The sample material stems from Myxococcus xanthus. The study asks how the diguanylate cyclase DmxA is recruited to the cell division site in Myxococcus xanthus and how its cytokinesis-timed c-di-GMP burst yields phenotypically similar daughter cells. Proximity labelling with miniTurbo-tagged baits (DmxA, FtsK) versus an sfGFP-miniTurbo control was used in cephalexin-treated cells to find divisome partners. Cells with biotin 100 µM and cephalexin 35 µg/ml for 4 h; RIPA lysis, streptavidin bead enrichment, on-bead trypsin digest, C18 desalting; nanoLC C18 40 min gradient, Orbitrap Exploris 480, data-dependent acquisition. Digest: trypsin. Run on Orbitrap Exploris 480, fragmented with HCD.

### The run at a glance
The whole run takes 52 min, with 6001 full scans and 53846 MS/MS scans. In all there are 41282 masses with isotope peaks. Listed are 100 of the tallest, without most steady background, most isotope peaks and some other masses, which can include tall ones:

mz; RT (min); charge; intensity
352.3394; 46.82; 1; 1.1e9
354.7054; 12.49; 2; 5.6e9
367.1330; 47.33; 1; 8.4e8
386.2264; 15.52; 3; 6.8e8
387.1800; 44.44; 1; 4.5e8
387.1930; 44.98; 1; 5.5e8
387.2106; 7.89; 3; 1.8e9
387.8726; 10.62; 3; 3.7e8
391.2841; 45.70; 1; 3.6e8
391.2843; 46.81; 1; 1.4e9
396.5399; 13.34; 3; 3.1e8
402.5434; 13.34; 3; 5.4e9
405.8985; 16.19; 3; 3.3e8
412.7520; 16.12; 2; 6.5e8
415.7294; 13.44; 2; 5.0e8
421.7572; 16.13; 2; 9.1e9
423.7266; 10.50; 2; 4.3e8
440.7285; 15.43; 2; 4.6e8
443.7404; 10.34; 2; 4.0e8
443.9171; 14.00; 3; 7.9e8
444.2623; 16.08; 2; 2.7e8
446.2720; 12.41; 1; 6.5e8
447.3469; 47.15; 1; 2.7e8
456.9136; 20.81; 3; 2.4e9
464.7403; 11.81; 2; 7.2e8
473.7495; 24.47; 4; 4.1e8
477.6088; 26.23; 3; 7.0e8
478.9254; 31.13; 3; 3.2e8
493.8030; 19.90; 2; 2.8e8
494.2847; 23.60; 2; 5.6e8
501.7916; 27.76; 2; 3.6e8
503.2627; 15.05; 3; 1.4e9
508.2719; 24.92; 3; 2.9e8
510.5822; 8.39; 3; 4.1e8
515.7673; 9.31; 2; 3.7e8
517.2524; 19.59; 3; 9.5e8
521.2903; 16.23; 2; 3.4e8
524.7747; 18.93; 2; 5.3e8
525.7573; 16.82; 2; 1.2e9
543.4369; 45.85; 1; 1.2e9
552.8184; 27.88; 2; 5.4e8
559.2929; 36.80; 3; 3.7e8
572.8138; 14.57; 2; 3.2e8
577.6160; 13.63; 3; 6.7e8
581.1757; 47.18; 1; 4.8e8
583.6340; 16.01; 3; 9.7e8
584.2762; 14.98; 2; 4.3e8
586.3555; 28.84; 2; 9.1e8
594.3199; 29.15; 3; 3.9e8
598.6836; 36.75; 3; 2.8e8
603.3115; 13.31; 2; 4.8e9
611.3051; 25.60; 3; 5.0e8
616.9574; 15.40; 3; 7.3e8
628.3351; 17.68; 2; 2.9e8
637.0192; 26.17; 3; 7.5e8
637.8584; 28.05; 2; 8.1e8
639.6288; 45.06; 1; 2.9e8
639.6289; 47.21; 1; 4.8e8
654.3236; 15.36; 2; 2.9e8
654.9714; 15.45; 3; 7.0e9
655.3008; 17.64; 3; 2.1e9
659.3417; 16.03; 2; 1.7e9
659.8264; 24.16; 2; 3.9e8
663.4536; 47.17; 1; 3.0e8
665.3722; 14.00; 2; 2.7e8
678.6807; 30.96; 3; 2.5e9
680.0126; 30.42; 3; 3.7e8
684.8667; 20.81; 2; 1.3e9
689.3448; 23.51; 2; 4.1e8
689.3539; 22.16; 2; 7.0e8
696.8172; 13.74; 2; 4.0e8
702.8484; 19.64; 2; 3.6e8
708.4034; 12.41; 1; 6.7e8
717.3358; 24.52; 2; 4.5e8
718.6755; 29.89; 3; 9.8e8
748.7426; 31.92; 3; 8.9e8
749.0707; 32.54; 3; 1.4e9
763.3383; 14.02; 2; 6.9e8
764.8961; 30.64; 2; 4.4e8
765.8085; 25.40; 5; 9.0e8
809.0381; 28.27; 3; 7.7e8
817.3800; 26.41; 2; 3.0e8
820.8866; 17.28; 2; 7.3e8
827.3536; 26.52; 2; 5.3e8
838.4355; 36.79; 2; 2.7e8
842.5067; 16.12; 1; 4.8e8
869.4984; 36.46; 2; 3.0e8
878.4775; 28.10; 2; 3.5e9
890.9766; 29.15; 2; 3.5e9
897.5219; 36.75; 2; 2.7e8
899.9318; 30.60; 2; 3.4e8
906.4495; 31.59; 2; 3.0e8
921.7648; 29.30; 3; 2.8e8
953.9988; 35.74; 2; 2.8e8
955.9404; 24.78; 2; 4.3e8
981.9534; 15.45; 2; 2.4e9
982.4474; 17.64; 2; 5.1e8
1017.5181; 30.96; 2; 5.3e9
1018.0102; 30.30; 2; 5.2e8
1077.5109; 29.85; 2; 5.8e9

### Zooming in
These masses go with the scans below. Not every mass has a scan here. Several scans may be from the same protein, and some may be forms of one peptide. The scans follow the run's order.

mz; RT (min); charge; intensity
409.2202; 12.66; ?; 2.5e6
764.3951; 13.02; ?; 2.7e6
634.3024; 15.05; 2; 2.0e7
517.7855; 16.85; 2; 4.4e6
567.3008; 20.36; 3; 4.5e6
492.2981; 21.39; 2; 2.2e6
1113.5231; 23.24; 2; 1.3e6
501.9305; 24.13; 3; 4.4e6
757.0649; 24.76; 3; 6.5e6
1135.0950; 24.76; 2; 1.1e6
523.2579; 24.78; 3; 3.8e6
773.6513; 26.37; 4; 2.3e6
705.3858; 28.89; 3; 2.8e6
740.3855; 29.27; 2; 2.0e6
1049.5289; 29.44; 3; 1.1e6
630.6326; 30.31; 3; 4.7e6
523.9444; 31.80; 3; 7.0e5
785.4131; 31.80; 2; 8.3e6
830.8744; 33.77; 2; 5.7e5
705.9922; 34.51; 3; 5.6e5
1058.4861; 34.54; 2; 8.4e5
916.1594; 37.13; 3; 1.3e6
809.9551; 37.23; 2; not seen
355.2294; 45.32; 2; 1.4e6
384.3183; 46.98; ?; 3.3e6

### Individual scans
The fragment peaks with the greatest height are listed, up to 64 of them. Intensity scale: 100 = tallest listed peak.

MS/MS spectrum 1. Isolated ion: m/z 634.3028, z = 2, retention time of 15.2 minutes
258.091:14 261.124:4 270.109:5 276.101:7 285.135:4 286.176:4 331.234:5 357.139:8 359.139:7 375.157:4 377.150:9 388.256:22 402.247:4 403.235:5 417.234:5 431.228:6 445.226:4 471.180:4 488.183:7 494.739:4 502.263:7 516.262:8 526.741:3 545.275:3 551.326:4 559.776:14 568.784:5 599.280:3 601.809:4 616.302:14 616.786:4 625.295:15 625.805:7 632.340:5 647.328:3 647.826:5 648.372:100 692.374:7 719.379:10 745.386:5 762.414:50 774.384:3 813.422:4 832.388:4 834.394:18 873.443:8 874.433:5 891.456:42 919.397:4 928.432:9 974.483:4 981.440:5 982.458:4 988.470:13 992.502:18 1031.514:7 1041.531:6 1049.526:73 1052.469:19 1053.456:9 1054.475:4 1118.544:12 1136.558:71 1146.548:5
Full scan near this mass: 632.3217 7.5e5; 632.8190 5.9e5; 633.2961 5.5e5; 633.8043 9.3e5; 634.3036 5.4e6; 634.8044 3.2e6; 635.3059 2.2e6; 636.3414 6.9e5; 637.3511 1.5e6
Suggested sequence: MSGTENPYGLAK, very high
Explained peaks:
mz,ion
648.372,y6
1049.526,y10
1136.558,y11
762.414,y7
891.456,y8
388.256,y4
992.502,y9
625.295,precursor-18(2+)
258.091,b3-18
559.776,y11-18(2+)
1118.544,y11-18
377.150,b4
516.262,y10-18(2+)
873.443,y8-18
488.183,b5-18
502.263,internal PYGLA
1031.514,y10-18
359.139,b4-18
276.101,b3
431.228,internal PYGL
568.784,y11(2+)
331.234,y3
745.386,y7-17
874.433,y8-17
261.124,internal PY
Further peaks fit a co-eluting peptide: TIAM(+15.99)DSTEGLGR, 2+, precursor 633.80. Ions: b3 286.176, y4 402.247, y6 632.340, y8 834.394, y10 1052.469

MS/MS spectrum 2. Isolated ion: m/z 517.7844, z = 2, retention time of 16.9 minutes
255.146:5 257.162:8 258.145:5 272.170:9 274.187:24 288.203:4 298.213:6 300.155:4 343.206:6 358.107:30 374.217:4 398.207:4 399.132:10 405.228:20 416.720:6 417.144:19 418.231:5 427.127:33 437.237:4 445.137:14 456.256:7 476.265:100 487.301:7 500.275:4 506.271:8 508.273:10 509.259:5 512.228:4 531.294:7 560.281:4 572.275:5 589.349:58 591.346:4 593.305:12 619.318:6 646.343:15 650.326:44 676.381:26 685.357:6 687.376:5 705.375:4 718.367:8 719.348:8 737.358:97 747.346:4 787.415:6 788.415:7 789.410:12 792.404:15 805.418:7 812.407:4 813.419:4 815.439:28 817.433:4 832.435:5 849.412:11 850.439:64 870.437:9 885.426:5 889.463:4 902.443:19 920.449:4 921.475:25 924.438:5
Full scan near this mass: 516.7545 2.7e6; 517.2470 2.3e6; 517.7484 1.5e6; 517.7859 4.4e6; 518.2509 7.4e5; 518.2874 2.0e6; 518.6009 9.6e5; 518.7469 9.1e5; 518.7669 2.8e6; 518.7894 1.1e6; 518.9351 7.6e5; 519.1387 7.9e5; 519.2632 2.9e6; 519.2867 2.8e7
Suggested sequence: LALSGSYAPR, very high
Explained peaks:
mz,ion
737.358,y7
850.439,y8
650.326,y6
921.475,y9
593.305,y5
272.170,y2
506.271,y4
719.348,y7-18
416.720,y8-18(2+)
298.213,b3
343.206,y3
255.146,y2-17
832.435,y8-18
258.145,internal LSG

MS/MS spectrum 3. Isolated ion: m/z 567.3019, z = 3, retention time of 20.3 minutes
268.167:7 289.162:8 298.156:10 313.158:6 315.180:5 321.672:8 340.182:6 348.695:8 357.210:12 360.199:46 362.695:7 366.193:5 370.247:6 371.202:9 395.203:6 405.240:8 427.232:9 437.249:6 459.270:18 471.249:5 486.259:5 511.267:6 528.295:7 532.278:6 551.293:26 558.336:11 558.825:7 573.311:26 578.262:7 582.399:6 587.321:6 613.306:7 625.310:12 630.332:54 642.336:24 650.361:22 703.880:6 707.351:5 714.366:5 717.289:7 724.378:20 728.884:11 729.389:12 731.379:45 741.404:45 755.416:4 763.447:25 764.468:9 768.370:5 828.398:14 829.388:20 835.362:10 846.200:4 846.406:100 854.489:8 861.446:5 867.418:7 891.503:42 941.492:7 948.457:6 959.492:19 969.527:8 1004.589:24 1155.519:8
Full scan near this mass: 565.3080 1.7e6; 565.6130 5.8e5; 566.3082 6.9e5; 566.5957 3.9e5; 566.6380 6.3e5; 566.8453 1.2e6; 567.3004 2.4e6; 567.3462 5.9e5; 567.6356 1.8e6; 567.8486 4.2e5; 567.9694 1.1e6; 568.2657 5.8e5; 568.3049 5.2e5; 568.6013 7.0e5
Suggested sequence: WKNVNVLDTGNVANR, very high
Explained peaks:
mz,ion
846.406,y8
630.332,y6
360.199,y3
731.379,y7
741.404,b6
573.311,y5
642.336,b5
724.378,b6-17
829.388,y8-17
959.492,y9
459.270,y4
828.398,y8-18
625.310,b5-17
298.156,b2-17
371.202,b6(2+)
427.232,internal NVNV
321.672,b5(2+)
289.162,y2
854.489,b7
613.306,y6-17
362.695,b6-17(2+)
528.295,b4
511.267,b4-17
313.158,b5-17(2+)
471.249,y9-18(2+)
315.180,b2
366.193,y7(2+)
Further peaks fit a co-eluting peptide: KLQLVGVGYR, 2+, precursor 566.85. Ions: b3 370.247, y3 395.203, y5 551.293, b5 582.399, y6 650.361, y7 763.447, y8 891.503, y9 1004.589

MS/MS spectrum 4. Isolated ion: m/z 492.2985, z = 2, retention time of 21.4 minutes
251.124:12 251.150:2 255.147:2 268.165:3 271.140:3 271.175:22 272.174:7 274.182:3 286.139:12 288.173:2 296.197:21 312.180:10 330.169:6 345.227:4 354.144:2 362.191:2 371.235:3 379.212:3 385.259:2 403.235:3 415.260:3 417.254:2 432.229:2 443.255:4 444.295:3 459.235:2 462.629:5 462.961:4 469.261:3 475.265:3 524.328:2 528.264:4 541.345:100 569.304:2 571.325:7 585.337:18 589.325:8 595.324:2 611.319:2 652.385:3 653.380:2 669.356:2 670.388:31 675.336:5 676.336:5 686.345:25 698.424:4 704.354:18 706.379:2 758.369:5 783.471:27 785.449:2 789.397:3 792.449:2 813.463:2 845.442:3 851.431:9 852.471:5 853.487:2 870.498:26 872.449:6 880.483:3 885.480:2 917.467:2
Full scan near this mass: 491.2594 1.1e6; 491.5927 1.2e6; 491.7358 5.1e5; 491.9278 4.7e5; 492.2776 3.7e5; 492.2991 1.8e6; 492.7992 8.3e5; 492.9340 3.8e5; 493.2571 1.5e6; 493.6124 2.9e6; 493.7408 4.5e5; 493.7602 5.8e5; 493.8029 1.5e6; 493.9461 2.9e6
Suggested sequence: LSLEPVAVR, very high
Explained peaks:
mz,ion
541.345,y5
670.388,y6
783.471,y7
870.498,y8
271.175,y5(2+)
296.197,b3-18
443.255,b4
345.227,y3
652.385,y6-18
444.295,y4
274.182,y2
268.165,internal PVA
853.487,y8-17
524.328,y5-17

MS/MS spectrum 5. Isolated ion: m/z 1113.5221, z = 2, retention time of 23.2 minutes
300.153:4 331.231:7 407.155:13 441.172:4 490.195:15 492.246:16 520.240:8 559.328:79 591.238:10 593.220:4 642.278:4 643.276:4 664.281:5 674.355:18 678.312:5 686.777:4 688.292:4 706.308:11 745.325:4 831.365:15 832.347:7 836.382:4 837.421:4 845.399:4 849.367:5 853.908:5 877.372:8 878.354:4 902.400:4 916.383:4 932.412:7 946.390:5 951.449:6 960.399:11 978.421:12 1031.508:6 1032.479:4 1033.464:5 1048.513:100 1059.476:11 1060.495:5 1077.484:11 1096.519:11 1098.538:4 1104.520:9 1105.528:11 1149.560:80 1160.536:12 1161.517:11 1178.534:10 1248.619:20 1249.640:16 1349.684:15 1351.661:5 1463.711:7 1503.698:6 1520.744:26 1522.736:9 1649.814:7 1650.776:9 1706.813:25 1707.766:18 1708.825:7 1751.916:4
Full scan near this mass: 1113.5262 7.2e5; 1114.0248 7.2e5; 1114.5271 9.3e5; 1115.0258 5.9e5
Suggested sequence: LDAGYGEGNTVTPNYDPMIAK, very high
Explained peaks:
mz,ion
1048.513,y9
1149.560,y10
559.328,y5
1520.744,y14
1706.813,y16
1248.619,y11
674.355,y6
492.246,a5
490.195,internal PNYD
1349.684,y12
407.155,internal DAGY
1160.536,b12-18
978.421,b10
1077.484,b11
1059.476,b11-18
1161.517,b12-17
706.308,b7
960.399,b10-18
1178.534,b12
1104.520,precursor-18(2+)
520.240,b5
877.372,b9
331.231,y3
1463.711,y13
1649.814,y15
951.449,y8
1503.698,y14-17
678.312,a7
853.908,y16(2+)
837.421,y7
845.399,y16-17(2+)
688.292,b7-18
745.325,b8-18
300.153,b3

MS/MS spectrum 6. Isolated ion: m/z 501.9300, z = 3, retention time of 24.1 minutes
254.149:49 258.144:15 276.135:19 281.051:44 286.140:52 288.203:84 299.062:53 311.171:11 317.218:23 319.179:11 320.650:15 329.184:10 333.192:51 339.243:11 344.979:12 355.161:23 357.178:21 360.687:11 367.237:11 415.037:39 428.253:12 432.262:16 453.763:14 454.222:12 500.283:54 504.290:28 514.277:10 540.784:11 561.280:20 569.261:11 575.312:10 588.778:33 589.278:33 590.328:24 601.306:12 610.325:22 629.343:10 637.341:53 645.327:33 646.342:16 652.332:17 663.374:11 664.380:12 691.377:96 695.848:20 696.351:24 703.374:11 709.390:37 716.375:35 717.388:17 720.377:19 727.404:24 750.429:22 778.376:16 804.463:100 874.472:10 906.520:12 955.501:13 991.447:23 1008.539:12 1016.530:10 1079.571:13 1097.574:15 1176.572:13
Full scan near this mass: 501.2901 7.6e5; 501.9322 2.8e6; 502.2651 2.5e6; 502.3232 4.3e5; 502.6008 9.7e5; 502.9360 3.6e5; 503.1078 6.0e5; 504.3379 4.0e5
Suggested sequence: LTIGKDWEEDIGK, low
Explained peaks:
mz,ion
645.327,y11(2+)
588.778,y10(2+)
589.278,y10(2+)+i
696.351,y12(2+)+i
317.218,y3
991.447,y8
695.848,y12(2+)
561.280,y5
1176.572,y10
367.237,b4-18

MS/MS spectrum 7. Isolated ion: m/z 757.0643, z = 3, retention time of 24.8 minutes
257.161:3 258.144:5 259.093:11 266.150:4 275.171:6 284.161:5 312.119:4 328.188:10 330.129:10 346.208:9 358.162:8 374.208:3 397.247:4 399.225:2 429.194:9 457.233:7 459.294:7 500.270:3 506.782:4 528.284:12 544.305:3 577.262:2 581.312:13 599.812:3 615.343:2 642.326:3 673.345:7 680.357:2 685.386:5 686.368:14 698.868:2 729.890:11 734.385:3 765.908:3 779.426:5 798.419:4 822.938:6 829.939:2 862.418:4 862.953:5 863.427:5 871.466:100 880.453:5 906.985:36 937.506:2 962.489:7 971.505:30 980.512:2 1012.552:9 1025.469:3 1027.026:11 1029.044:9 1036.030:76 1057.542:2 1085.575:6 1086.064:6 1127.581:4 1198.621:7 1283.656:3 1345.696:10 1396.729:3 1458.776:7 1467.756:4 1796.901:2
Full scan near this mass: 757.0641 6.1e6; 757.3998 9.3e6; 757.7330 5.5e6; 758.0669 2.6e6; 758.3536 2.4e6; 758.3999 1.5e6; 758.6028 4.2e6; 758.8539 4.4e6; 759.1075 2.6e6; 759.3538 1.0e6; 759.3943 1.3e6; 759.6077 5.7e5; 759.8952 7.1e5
Suggested sequence: VVEEAPSVLFADGRNPELAQK, very high
Explained peaks:
mz,ion
871.466,y16(2+)
1036.030,y19(2+)
906.985,y17(2+)
971.505,y18(2+)
259.093,internal EE
1027.026,y19-18(2+)
729.890,y13(2+)
330.129,internal EEA
328.188,b3
1345.696,y12
346.208,y3
1012.552,y9
358.162,internal VEE
457.233,b4
1458.776,y13
962.489,b18(2+)
673.345,y12(2+)
1198.621,y11
459.294,y4
822.938,y15(2+)
275.171,y2
779.426,y14(2+)
258.144,y2-17
685.386,y6
862.953,y16-17(2+)
284.161,internal PSV
312.119,internal EEA-18
266.150,internal PSV-18
506.782,y9(2+)
1127.581,y10
397.247,internal PSVL
257.161,y2-18
599.812,y11(2+)

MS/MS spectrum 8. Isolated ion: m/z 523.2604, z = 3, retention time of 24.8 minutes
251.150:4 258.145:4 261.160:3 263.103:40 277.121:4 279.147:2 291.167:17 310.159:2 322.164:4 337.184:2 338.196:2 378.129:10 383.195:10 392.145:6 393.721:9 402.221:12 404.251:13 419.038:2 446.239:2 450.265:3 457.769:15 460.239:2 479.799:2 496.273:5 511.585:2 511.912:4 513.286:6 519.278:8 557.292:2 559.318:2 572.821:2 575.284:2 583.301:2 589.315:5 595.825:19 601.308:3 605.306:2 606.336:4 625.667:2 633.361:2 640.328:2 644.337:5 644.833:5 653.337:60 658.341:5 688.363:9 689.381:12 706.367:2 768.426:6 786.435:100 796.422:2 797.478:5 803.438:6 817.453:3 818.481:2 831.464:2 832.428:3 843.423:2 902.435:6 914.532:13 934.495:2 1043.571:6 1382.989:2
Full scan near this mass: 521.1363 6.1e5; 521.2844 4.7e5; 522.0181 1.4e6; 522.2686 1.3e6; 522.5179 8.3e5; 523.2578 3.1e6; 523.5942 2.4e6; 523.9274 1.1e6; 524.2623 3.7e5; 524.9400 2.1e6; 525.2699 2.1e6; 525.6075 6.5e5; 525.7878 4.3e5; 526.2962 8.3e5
Suggested sequence: DFDFEKPGLDISGK, very high
Explained peaks:
mz,ion
786.435,y8
653.337,y12(2+)
263.103,b2
595.825,y11(2+)
291.167,y3
457.769,y9(2+)
404.251,y4
914.532,y9
689.381,y7
378.129,b3
383.195,internal PGLD
393.721,y8(2+)
519.278,y5
768.426,y8-18
392.145,internal DFE
513.286,y10-18(2+)
1043.571,y10
644.833,y12-18(2+)+i
496.273,internal PGLDI
644.337,y12-18(2+)
258.145,internal EK
277.121,internal FE

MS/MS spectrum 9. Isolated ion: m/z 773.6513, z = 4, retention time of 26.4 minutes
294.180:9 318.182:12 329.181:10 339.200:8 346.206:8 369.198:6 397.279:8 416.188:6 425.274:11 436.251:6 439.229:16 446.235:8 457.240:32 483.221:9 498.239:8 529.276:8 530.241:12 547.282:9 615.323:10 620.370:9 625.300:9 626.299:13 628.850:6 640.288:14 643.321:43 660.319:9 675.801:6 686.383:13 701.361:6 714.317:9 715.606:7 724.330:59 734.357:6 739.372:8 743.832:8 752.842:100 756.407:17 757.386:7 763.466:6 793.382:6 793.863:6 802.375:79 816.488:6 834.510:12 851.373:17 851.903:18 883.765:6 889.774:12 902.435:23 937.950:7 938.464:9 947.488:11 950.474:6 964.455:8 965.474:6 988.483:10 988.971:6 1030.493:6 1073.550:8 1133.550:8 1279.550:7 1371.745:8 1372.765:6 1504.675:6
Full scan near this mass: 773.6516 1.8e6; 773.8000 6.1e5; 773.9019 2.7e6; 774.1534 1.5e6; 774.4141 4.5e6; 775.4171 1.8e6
Suggested sequence: LTPLPQLAGPQTATVVGPAGEEIHTDEHGR, very high
Explained peaks:
mz,ion
752.842,y14(2+)
802.375,y15(2+)
724.330,y13(2+)
902.435,y17(2+)
851.903,y16(2+)
851.373,y7
640.288,y11(2+)
889.774,y26(3+)
834.510,b8
425.274,b4
988.483,y19(2+)
294.180,b3-18
483.221,y13(3+)
714.317,y6
397.279,a4
339.200,internal LPQ
964.455,y8
743.832,y14-18(2+)
1371.745,b14-18
498.239,y4
1279.550,y11
937.950,y18(2+)
763.466,b7
369.198,y3
675.801,y12(2+)
734.357,y21(3+)
436.251,internal PLPQ
793.863,y15-17(2+)
816.488,b8-18
1504.675,y14

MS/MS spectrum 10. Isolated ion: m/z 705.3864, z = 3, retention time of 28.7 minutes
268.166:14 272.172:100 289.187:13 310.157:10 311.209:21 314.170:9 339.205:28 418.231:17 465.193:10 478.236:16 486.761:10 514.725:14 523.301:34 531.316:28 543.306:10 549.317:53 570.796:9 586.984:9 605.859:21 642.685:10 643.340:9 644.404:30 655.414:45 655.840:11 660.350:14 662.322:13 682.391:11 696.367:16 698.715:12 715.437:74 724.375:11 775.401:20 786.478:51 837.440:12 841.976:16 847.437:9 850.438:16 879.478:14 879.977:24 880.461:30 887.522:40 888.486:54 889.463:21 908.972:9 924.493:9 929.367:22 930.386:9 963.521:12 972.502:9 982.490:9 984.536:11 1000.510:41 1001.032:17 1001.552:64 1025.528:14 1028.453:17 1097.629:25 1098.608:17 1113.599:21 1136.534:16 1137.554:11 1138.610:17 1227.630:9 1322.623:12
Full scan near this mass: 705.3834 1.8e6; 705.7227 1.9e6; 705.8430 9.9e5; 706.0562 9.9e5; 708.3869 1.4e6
Suggested sequence: IGPAPAKDSYLNTAAILEAAK, very high
Explained peaks:
mz,ion
715.437,y7
1001.552,y10
888.486,y17(2+)
549.317,y11-17(2+)
786.478,y8
1000.510,b10
887.522,y9
644.404,y6
339.205,b4
531.316,y5
1097.629,y11-17
879.977,y17-17(2+)
1113.599,b11
311.209,a4
1001.032,y20(2+)
418.231,y4
268.166,b3
879.478,y17-18(2+)
289.187,y3
837.440,b9
963.521,y19-18(2+)
984.536,b20(2+)
655.840,b13-18(2+)
1227.630,b12
314.170,internal LEA
982.490,b10-18

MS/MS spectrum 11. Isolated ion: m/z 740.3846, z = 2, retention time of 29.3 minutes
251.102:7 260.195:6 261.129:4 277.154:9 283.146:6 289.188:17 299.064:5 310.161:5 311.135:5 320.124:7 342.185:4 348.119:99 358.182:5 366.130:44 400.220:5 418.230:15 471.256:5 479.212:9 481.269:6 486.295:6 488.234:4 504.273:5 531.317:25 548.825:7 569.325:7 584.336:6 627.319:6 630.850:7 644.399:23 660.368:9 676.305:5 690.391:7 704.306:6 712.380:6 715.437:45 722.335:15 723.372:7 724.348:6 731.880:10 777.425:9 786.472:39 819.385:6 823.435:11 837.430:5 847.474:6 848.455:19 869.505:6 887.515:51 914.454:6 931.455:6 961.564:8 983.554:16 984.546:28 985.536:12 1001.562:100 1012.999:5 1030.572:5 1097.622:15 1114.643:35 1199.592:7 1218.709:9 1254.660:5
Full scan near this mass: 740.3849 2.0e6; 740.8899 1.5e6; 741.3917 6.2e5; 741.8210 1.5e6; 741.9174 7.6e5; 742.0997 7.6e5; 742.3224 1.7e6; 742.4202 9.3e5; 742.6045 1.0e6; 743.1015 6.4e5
Relative to scan 10, the neutral mass is about 634.38 Da lighter. The peaks in common include scan 10's y3, y4, y5, y6, y7, y8, y9 and y10. Moved by the same mass: that scan's b10 to 366.130 (b3 here), b11 to 479.212 (b4 here).
Suggested sequence: DSYLNTAAILEAAK, very high
Explained peaks:
mz,ion
1001.562,y10
348.119,b3-18
887.515,y9
715.437,y7
366.130,b3
786.472,y8
1114.643,y11
984.546,y10-17
531.317,y5
644.399,y6
289.188,y3
983.554,y10-18
418.230,y4
1097.622,y11-17
731.880,precursor-17(2+)
479.212,b4
277.154,internal YL
548.825,y11-18(2+)
630.850,y12-17(2+)
251.102,internal SY
931.455,b9-18
869.505,y9-18
676.305,b6-18
400.220,y4-18

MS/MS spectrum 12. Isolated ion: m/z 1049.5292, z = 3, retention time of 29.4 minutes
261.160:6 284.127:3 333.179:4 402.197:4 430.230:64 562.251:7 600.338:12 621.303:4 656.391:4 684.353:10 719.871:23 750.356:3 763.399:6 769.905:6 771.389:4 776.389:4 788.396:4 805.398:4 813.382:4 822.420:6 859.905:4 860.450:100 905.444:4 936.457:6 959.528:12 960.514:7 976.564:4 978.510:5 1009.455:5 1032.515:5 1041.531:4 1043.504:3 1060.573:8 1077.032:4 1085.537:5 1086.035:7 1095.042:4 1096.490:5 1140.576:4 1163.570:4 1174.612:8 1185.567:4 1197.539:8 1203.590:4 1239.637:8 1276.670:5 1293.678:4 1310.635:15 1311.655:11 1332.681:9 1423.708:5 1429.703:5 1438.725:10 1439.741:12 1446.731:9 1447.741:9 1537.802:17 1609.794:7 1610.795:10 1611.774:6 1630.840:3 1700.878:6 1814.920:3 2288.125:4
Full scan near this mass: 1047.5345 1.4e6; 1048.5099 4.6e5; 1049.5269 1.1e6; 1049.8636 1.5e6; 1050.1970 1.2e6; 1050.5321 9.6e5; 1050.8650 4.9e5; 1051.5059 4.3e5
Suggested sequence: FLEGDPDRPLVAGAVYNGTNTVPYGLPGEK, very high
Explained peaks:
mz,ion
860.450,y8
430.230,y4
719.871,b14(2+)
1537.802,b15
959.528,y9
1439.741,b14+i
600.338,y6
684.353,b13(2+)
1610.795,y15+i
1438.725,b14
1447.741,y14+i
1332.681,y13
1446.731,y14
1060.573,y10
1239.637,b11
1174.612,y11
562.251,b5
1086.035,b21-17(2+)
1609.794,y15
261.160,b2
763.399,y7
936.457,b18(2+)
1700.878,b16
1429.703,y14-17
1085.537,b21-18(2+)
1140.576,b10
333.179,y3
805.398,y15(2+)
284.127,internal PGE
1814.920,b17

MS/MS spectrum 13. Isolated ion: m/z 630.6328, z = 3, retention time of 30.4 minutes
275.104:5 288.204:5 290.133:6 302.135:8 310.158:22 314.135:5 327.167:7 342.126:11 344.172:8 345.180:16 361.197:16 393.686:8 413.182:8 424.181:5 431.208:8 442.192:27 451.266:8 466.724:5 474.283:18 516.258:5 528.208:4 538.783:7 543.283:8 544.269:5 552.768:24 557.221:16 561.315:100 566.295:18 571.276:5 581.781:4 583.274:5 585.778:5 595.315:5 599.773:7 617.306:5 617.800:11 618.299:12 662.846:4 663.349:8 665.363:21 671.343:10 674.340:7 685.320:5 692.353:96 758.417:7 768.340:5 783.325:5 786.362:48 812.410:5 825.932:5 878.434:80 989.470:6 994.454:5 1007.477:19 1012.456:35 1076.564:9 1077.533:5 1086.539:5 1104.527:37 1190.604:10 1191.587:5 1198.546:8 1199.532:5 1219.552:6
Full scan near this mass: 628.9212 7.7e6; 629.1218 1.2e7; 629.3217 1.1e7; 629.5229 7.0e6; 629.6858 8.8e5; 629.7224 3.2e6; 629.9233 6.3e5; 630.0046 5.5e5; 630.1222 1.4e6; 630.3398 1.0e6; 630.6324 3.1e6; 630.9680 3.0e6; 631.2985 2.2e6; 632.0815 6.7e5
Suggested sequence: TKDPTQDPEWMSLWR, very high
Explained peaks:
mz,ion
561.315,y4
692.353,y5
878.434,y6
786.362,b7
1104.527,y8
1012.456,b9
442.192,internal DPTQ
552.768,y8(2+)
1007.477,y7
474.283,y3
345.180,b3
361.197,y2
671.343,b6
393.686,b7(2+)
1198.546,b10
431.208,y6-17(2+)
413.182,internal PEW
344.172,y2-17
543.283,b5
599.773,b10(2+)
674.340,y5-18
327.167,b3-18
989.470,y7-18
1219.552,y9
994.454,b9-18
314.135,internal DPT
528.208,internal DPEW

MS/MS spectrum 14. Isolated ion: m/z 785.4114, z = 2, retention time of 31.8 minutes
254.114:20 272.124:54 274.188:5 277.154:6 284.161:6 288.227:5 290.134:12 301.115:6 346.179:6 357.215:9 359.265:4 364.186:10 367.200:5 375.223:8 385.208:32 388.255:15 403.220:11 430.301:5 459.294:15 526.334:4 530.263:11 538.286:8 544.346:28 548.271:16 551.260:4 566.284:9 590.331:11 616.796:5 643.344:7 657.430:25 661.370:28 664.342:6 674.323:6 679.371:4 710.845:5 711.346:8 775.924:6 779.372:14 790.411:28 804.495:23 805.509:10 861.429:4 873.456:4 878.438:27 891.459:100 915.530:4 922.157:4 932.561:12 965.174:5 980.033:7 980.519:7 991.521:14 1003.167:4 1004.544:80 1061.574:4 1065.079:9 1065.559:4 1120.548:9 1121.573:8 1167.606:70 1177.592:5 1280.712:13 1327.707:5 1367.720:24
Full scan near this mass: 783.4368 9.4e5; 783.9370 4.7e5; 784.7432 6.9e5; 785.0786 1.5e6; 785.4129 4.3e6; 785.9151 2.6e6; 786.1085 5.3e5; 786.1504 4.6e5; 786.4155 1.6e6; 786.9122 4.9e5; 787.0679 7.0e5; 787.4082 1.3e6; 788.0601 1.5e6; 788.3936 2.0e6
Suggested sequence: TTSLYITEAMAGLAK, very high
Explained peaks:
mz,ion
891.459,y9
1004.544,y10
1167.606,y11
272.124,b3-18
385.208,b4-18
790.411,y8
661.370,y7
1367.720,y13
548.271,b5-18
459.294,y5
388.255,y4
290.134,b3
590.331,y6
403.220,b4
364.186,internal SLY
566.284,b5
375.223,a4
538.286,a5
277.154,internal LY
873.456,y9-18
679.371,b6

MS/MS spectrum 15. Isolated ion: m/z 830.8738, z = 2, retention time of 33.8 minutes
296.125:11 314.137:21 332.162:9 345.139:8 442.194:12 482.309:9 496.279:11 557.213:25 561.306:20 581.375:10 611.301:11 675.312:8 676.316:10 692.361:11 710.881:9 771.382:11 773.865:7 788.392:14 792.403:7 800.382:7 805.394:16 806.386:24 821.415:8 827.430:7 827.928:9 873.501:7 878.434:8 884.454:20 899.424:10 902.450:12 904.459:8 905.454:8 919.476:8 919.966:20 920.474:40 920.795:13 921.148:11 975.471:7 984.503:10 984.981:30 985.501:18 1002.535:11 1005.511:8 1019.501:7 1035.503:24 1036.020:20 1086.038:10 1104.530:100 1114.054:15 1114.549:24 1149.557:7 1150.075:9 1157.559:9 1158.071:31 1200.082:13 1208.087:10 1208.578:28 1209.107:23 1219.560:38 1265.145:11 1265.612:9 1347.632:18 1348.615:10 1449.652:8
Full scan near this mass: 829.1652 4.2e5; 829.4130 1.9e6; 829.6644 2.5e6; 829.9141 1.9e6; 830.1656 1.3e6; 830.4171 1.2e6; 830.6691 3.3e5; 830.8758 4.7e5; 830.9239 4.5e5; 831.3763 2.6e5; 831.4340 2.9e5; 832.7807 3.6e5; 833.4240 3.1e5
Relative to scan 13, this peptide measures about 229.14 Da lighter. The peaks in common include scan 13's y4, y5, y6, y8 and y9. Moved by the same mass: that scan's b5 to 314.137 (b3 here), b6 to 442.194 (b4 here), b7 to 557.213 (b5 here).
Suggested sequence: DPTQDPEWMSLWR, very high
Explained peaks:
mz,ion
1104.530,y8
1219.560,y9
557.213,b5
314.137,b3
561.306,y4
1347.632,y10
442.194,b4
692.361,y5
296.125,b3-18
332.162,internal MSL
345.139,internal TQD
878.434,y6

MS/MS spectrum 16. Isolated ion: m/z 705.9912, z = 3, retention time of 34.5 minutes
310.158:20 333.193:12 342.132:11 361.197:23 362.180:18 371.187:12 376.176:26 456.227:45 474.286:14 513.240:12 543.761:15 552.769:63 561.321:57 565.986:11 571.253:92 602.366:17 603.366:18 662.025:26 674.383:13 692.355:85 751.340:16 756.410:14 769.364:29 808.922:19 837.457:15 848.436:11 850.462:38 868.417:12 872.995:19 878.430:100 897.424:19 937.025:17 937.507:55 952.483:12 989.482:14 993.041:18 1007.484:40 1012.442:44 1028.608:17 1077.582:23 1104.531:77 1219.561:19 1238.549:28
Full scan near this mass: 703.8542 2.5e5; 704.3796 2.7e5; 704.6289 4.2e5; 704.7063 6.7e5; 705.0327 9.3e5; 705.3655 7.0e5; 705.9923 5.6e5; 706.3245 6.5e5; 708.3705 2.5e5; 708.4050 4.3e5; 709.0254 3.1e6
Against scan 13, the neutral mass is about 226.08 Da heavier. Recurring here: scan 13's y3, y4, y5, y6, y7, y8, y8(2+) and y9. Shifted by that mass: scan 13's b3 to 571.253, b5 to 769.364, b6 to 897.424, b7 to 1012.442, b9 to 1238.549.
Suggested sequence: TK(+226.08)DPTQDPEWMSLWR, high
Explained peaks:
mz,ion
878.430,y6
571.253,b3
692.355,y5
1104.531,y8
552.769,y8(2+)
561.321,y4
456.227,b2
1012.442,b7
1007.484,y7
769.364,b5
1238.549,b9
376.176,b5-18(2+)
361.197,y2
1219.561,y9
897.424,b6
751.340,b5-18
543.761,y8-18(2+)
474.286,y3
989.482,y7-18
342.132,internal DPE

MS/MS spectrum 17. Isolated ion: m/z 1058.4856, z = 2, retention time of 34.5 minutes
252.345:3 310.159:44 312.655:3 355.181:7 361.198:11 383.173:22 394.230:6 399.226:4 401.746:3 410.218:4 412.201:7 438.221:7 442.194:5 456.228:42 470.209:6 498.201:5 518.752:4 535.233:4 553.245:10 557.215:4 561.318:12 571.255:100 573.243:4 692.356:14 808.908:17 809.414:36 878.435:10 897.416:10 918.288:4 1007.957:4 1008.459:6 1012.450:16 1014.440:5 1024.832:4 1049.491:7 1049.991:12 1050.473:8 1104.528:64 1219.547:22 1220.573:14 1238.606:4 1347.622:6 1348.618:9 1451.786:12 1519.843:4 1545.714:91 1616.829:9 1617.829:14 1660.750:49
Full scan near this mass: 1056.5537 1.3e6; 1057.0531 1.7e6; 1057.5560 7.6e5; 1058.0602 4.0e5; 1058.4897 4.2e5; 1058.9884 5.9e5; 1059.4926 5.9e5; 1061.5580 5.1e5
The same neutral mass as scan 16, at another charge and at about the same time. Recurring here: that scan's b6, b7, y2, y4, y5, y6, y8 and y9.
Suggested sequence: TK(+226.08)DPTQDPEWMSLWR, high
Explained peaks:
mz,ion
571.255,b3
1545.714,y12
1104.528,y8
1660.750,y13
456.228,b2
1219.547,y9
1012.450,b7
692.356,y5
1049.991,precursor-18(2+)+i
561.318,y4
361.198,y2
897.416,b6
553.245,b3-18
878.435,y6
1348.618,y10+i
1049.491,precursor-18(2+)
438.221,b2-18
1008.459,y14(2+)+i
1347.622,y10
470.209,internal K(+226.08)D
442.194,internal DPTQ
1007.957,y14(2+)

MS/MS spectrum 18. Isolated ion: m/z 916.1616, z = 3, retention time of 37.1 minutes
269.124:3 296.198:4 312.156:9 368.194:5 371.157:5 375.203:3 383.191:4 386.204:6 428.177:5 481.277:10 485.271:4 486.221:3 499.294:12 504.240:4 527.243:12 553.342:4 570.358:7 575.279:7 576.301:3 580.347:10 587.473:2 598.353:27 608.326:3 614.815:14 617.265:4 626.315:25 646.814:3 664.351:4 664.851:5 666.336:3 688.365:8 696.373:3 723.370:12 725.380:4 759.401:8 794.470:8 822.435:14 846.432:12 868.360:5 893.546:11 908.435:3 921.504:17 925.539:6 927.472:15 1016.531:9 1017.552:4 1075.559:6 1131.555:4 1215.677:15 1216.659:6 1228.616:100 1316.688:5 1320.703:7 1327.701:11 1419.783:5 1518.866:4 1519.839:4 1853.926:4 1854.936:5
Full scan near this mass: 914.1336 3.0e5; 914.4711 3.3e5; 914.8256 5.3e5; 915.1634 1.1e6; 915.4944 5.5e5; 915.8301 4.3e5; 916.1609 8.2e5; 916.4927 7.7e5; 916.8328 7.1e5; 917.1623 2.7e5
Suggested sequence: LVSAAGVPVVPGSEGVVPDVASALAEAER, very high
Explained peaks:
mz,ion
1228.616,y12
598.353,b7
927.472,y19(2+)
614.815,y12(2+)
846.432,y8
499.294,b6
527.243,internal PGSEGV
1327.701,y13
893.546,b10
481.277,b6-18
580.347,b7-18
312.156,internal VPD
1016.531,y10
688.365,y6
794.470,b9
759.401,y7
575.279,y5
1320.703,b15
570.358,a7
428.177,internal PGSEG
371.157,internal PGSE
664.851,y13(2+)+i
1419.783,b16
1854.936,y19+i
1518.866,b17
296.198,internal VPV
1131.555,y11
504.240,y4
383.191,internal PDVA
664.351,y13(2+)
1853.926,y19
375.203,y3
486.221,y4-18

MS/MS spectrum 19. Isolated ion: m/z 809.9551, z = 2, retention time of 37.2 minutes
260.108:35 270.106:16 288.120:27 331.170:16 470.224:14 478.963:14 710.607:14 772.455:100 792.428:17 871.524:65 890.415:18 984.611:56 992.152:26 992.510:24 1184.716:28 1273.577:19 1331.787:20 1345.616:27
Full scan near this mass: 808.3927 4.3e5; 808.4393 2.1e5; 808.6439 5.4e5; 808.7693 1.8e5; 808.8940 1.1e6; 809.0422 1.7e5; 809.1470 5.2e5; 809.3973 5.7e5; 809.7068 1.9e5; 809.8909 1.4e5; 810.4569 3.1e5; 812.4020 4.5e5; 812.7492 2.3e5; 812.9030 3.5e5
Suggested sequence: ADTFSLLVGDNLILK, high
Explained peaks:
mz,ion
772.455,y7
871.524,y8
984.611,y9
1184.716,y11
288.120,b3
1331.787,y12
270.106,b3-18

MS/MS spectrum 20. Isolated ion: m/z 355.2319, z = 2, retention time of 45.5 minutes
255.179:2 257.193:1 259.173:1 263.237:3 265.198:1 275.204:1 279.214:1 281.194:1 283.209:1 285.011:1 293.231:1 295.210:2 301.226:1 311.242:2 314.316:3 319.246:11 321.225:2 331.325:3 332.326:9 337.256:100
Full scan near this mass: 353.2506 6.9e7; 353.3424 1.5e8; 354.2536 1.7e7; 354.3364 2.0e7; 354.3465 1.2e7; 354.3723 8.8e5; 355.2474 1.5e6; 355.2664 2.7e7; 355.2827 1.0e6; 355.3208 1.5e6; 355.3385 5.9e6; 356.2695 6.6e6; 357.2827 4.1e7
Suggested sequence: not identified

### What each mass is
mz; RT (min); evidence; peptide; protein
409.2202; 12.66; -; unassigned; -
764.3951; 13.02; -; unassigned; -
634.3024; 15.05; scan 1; MSGTENPYGLAK; sdhA
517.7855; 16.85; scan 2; LALSGSYAPR; Rhs element Vgr family protein (Q1D0W1)
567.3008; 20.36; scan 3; WKNVNVLDTGNVANR; sdhA
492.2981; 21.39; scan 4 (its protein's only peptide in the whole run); LSLEPVAVR; pgk (rests on one peptide)
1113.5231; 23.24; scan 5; LDAGYGEGNTVTPNYDPMIAK; Biotin carboxylase (Q1A7N2)
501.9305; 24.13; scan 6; LTIGKDWEEDIGK (uncertain); Rhs element Vgr family protein (Q1D0W1), if the peptide is right
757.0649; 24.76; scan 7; VVEEAPSVLFADGRNPELAQK; Biotin carboxylase (Q1A7N2)
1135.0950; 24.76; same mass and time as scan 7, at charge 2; VVEEAPSVLFADGRNPELAQK; Biotin carboxylase (Q1A7N2)
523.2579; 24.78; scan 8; DFDFEKPGLDISGK; Rhs element Vgr family protein (Q1D0W1)
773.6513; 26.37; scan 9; LTPLPQLAGPQTATVVGPAGEEIHTDEHGR; Rhs element Vgr family protein (Q1D0W1)
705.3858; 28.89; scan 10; IGPAPAKDSYLNTAAILEAAK; Biotin carboxylase (Q1A7N2)
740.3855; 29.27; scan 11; DSYLNTAAILEAAK; Biotin carboxylase (Q1A7N2)
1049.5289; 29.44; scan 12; FLEGDPDRPLVAGAVYNGTNTVPYGLPGEK; Rhs element Vgr family protein (Q1D0W1)
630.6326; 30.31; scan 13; TKDPTQDPEWMSLWR; sdhA
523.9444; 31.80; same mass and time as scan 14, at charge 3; TTSLYITEAMAGLAK; Rhs element Vgr family protein (Q1D0W1)
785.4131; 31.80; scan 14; TTSLYITEAMAGLAK; Rhs element Vgr family protein (Q1D0W1)
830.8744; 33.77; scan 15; DPTQDPEWMSLWR; sdhA
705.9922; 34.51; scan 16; TK(+226.08)DPTQDPEWMSLWR; sdhA
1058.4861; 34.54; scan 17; TK(+226.08)DPTQDPEWMSLWR; sdhA
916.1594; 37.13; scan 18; LVSAAGVPVVPGSEGVVPDVASALAEAER; Biotin carboxylase (Q1A7N2)
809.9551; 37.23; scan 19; ADTFSLLVGDNLILK; Rhs element Vgr family protein (Q1D0W1)
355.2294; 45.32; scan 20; unassigned; -
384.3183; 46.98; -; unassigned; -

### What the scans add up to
- Scans 1, 3, 13, 15, 16 and 17: 4 peptides of succinate dehydrogenase (sdhA, Q1D6J1). These scans cover residues 471-482, 515-529 and 573-587 of its 626 residues.
- Scans 2, 8, 9, 12, 14 and 19: 6 peptides of Rhs element Vgr family protein (MXAN_5573, Q1D0W1). These scans cover residues 136-145, 233-246, 361-390, 438-467, 680-694 and 700-714 of its 833 residues. Scan 6 may belong here too.
- Scans 5, 7, 10, 11 and 18: 5 peptides of Biotin carboxylase (mxan5595, Q1A7N2). These scans cover residues 73-93, 144-172, 260-280 and 392-412 of its 472 residues.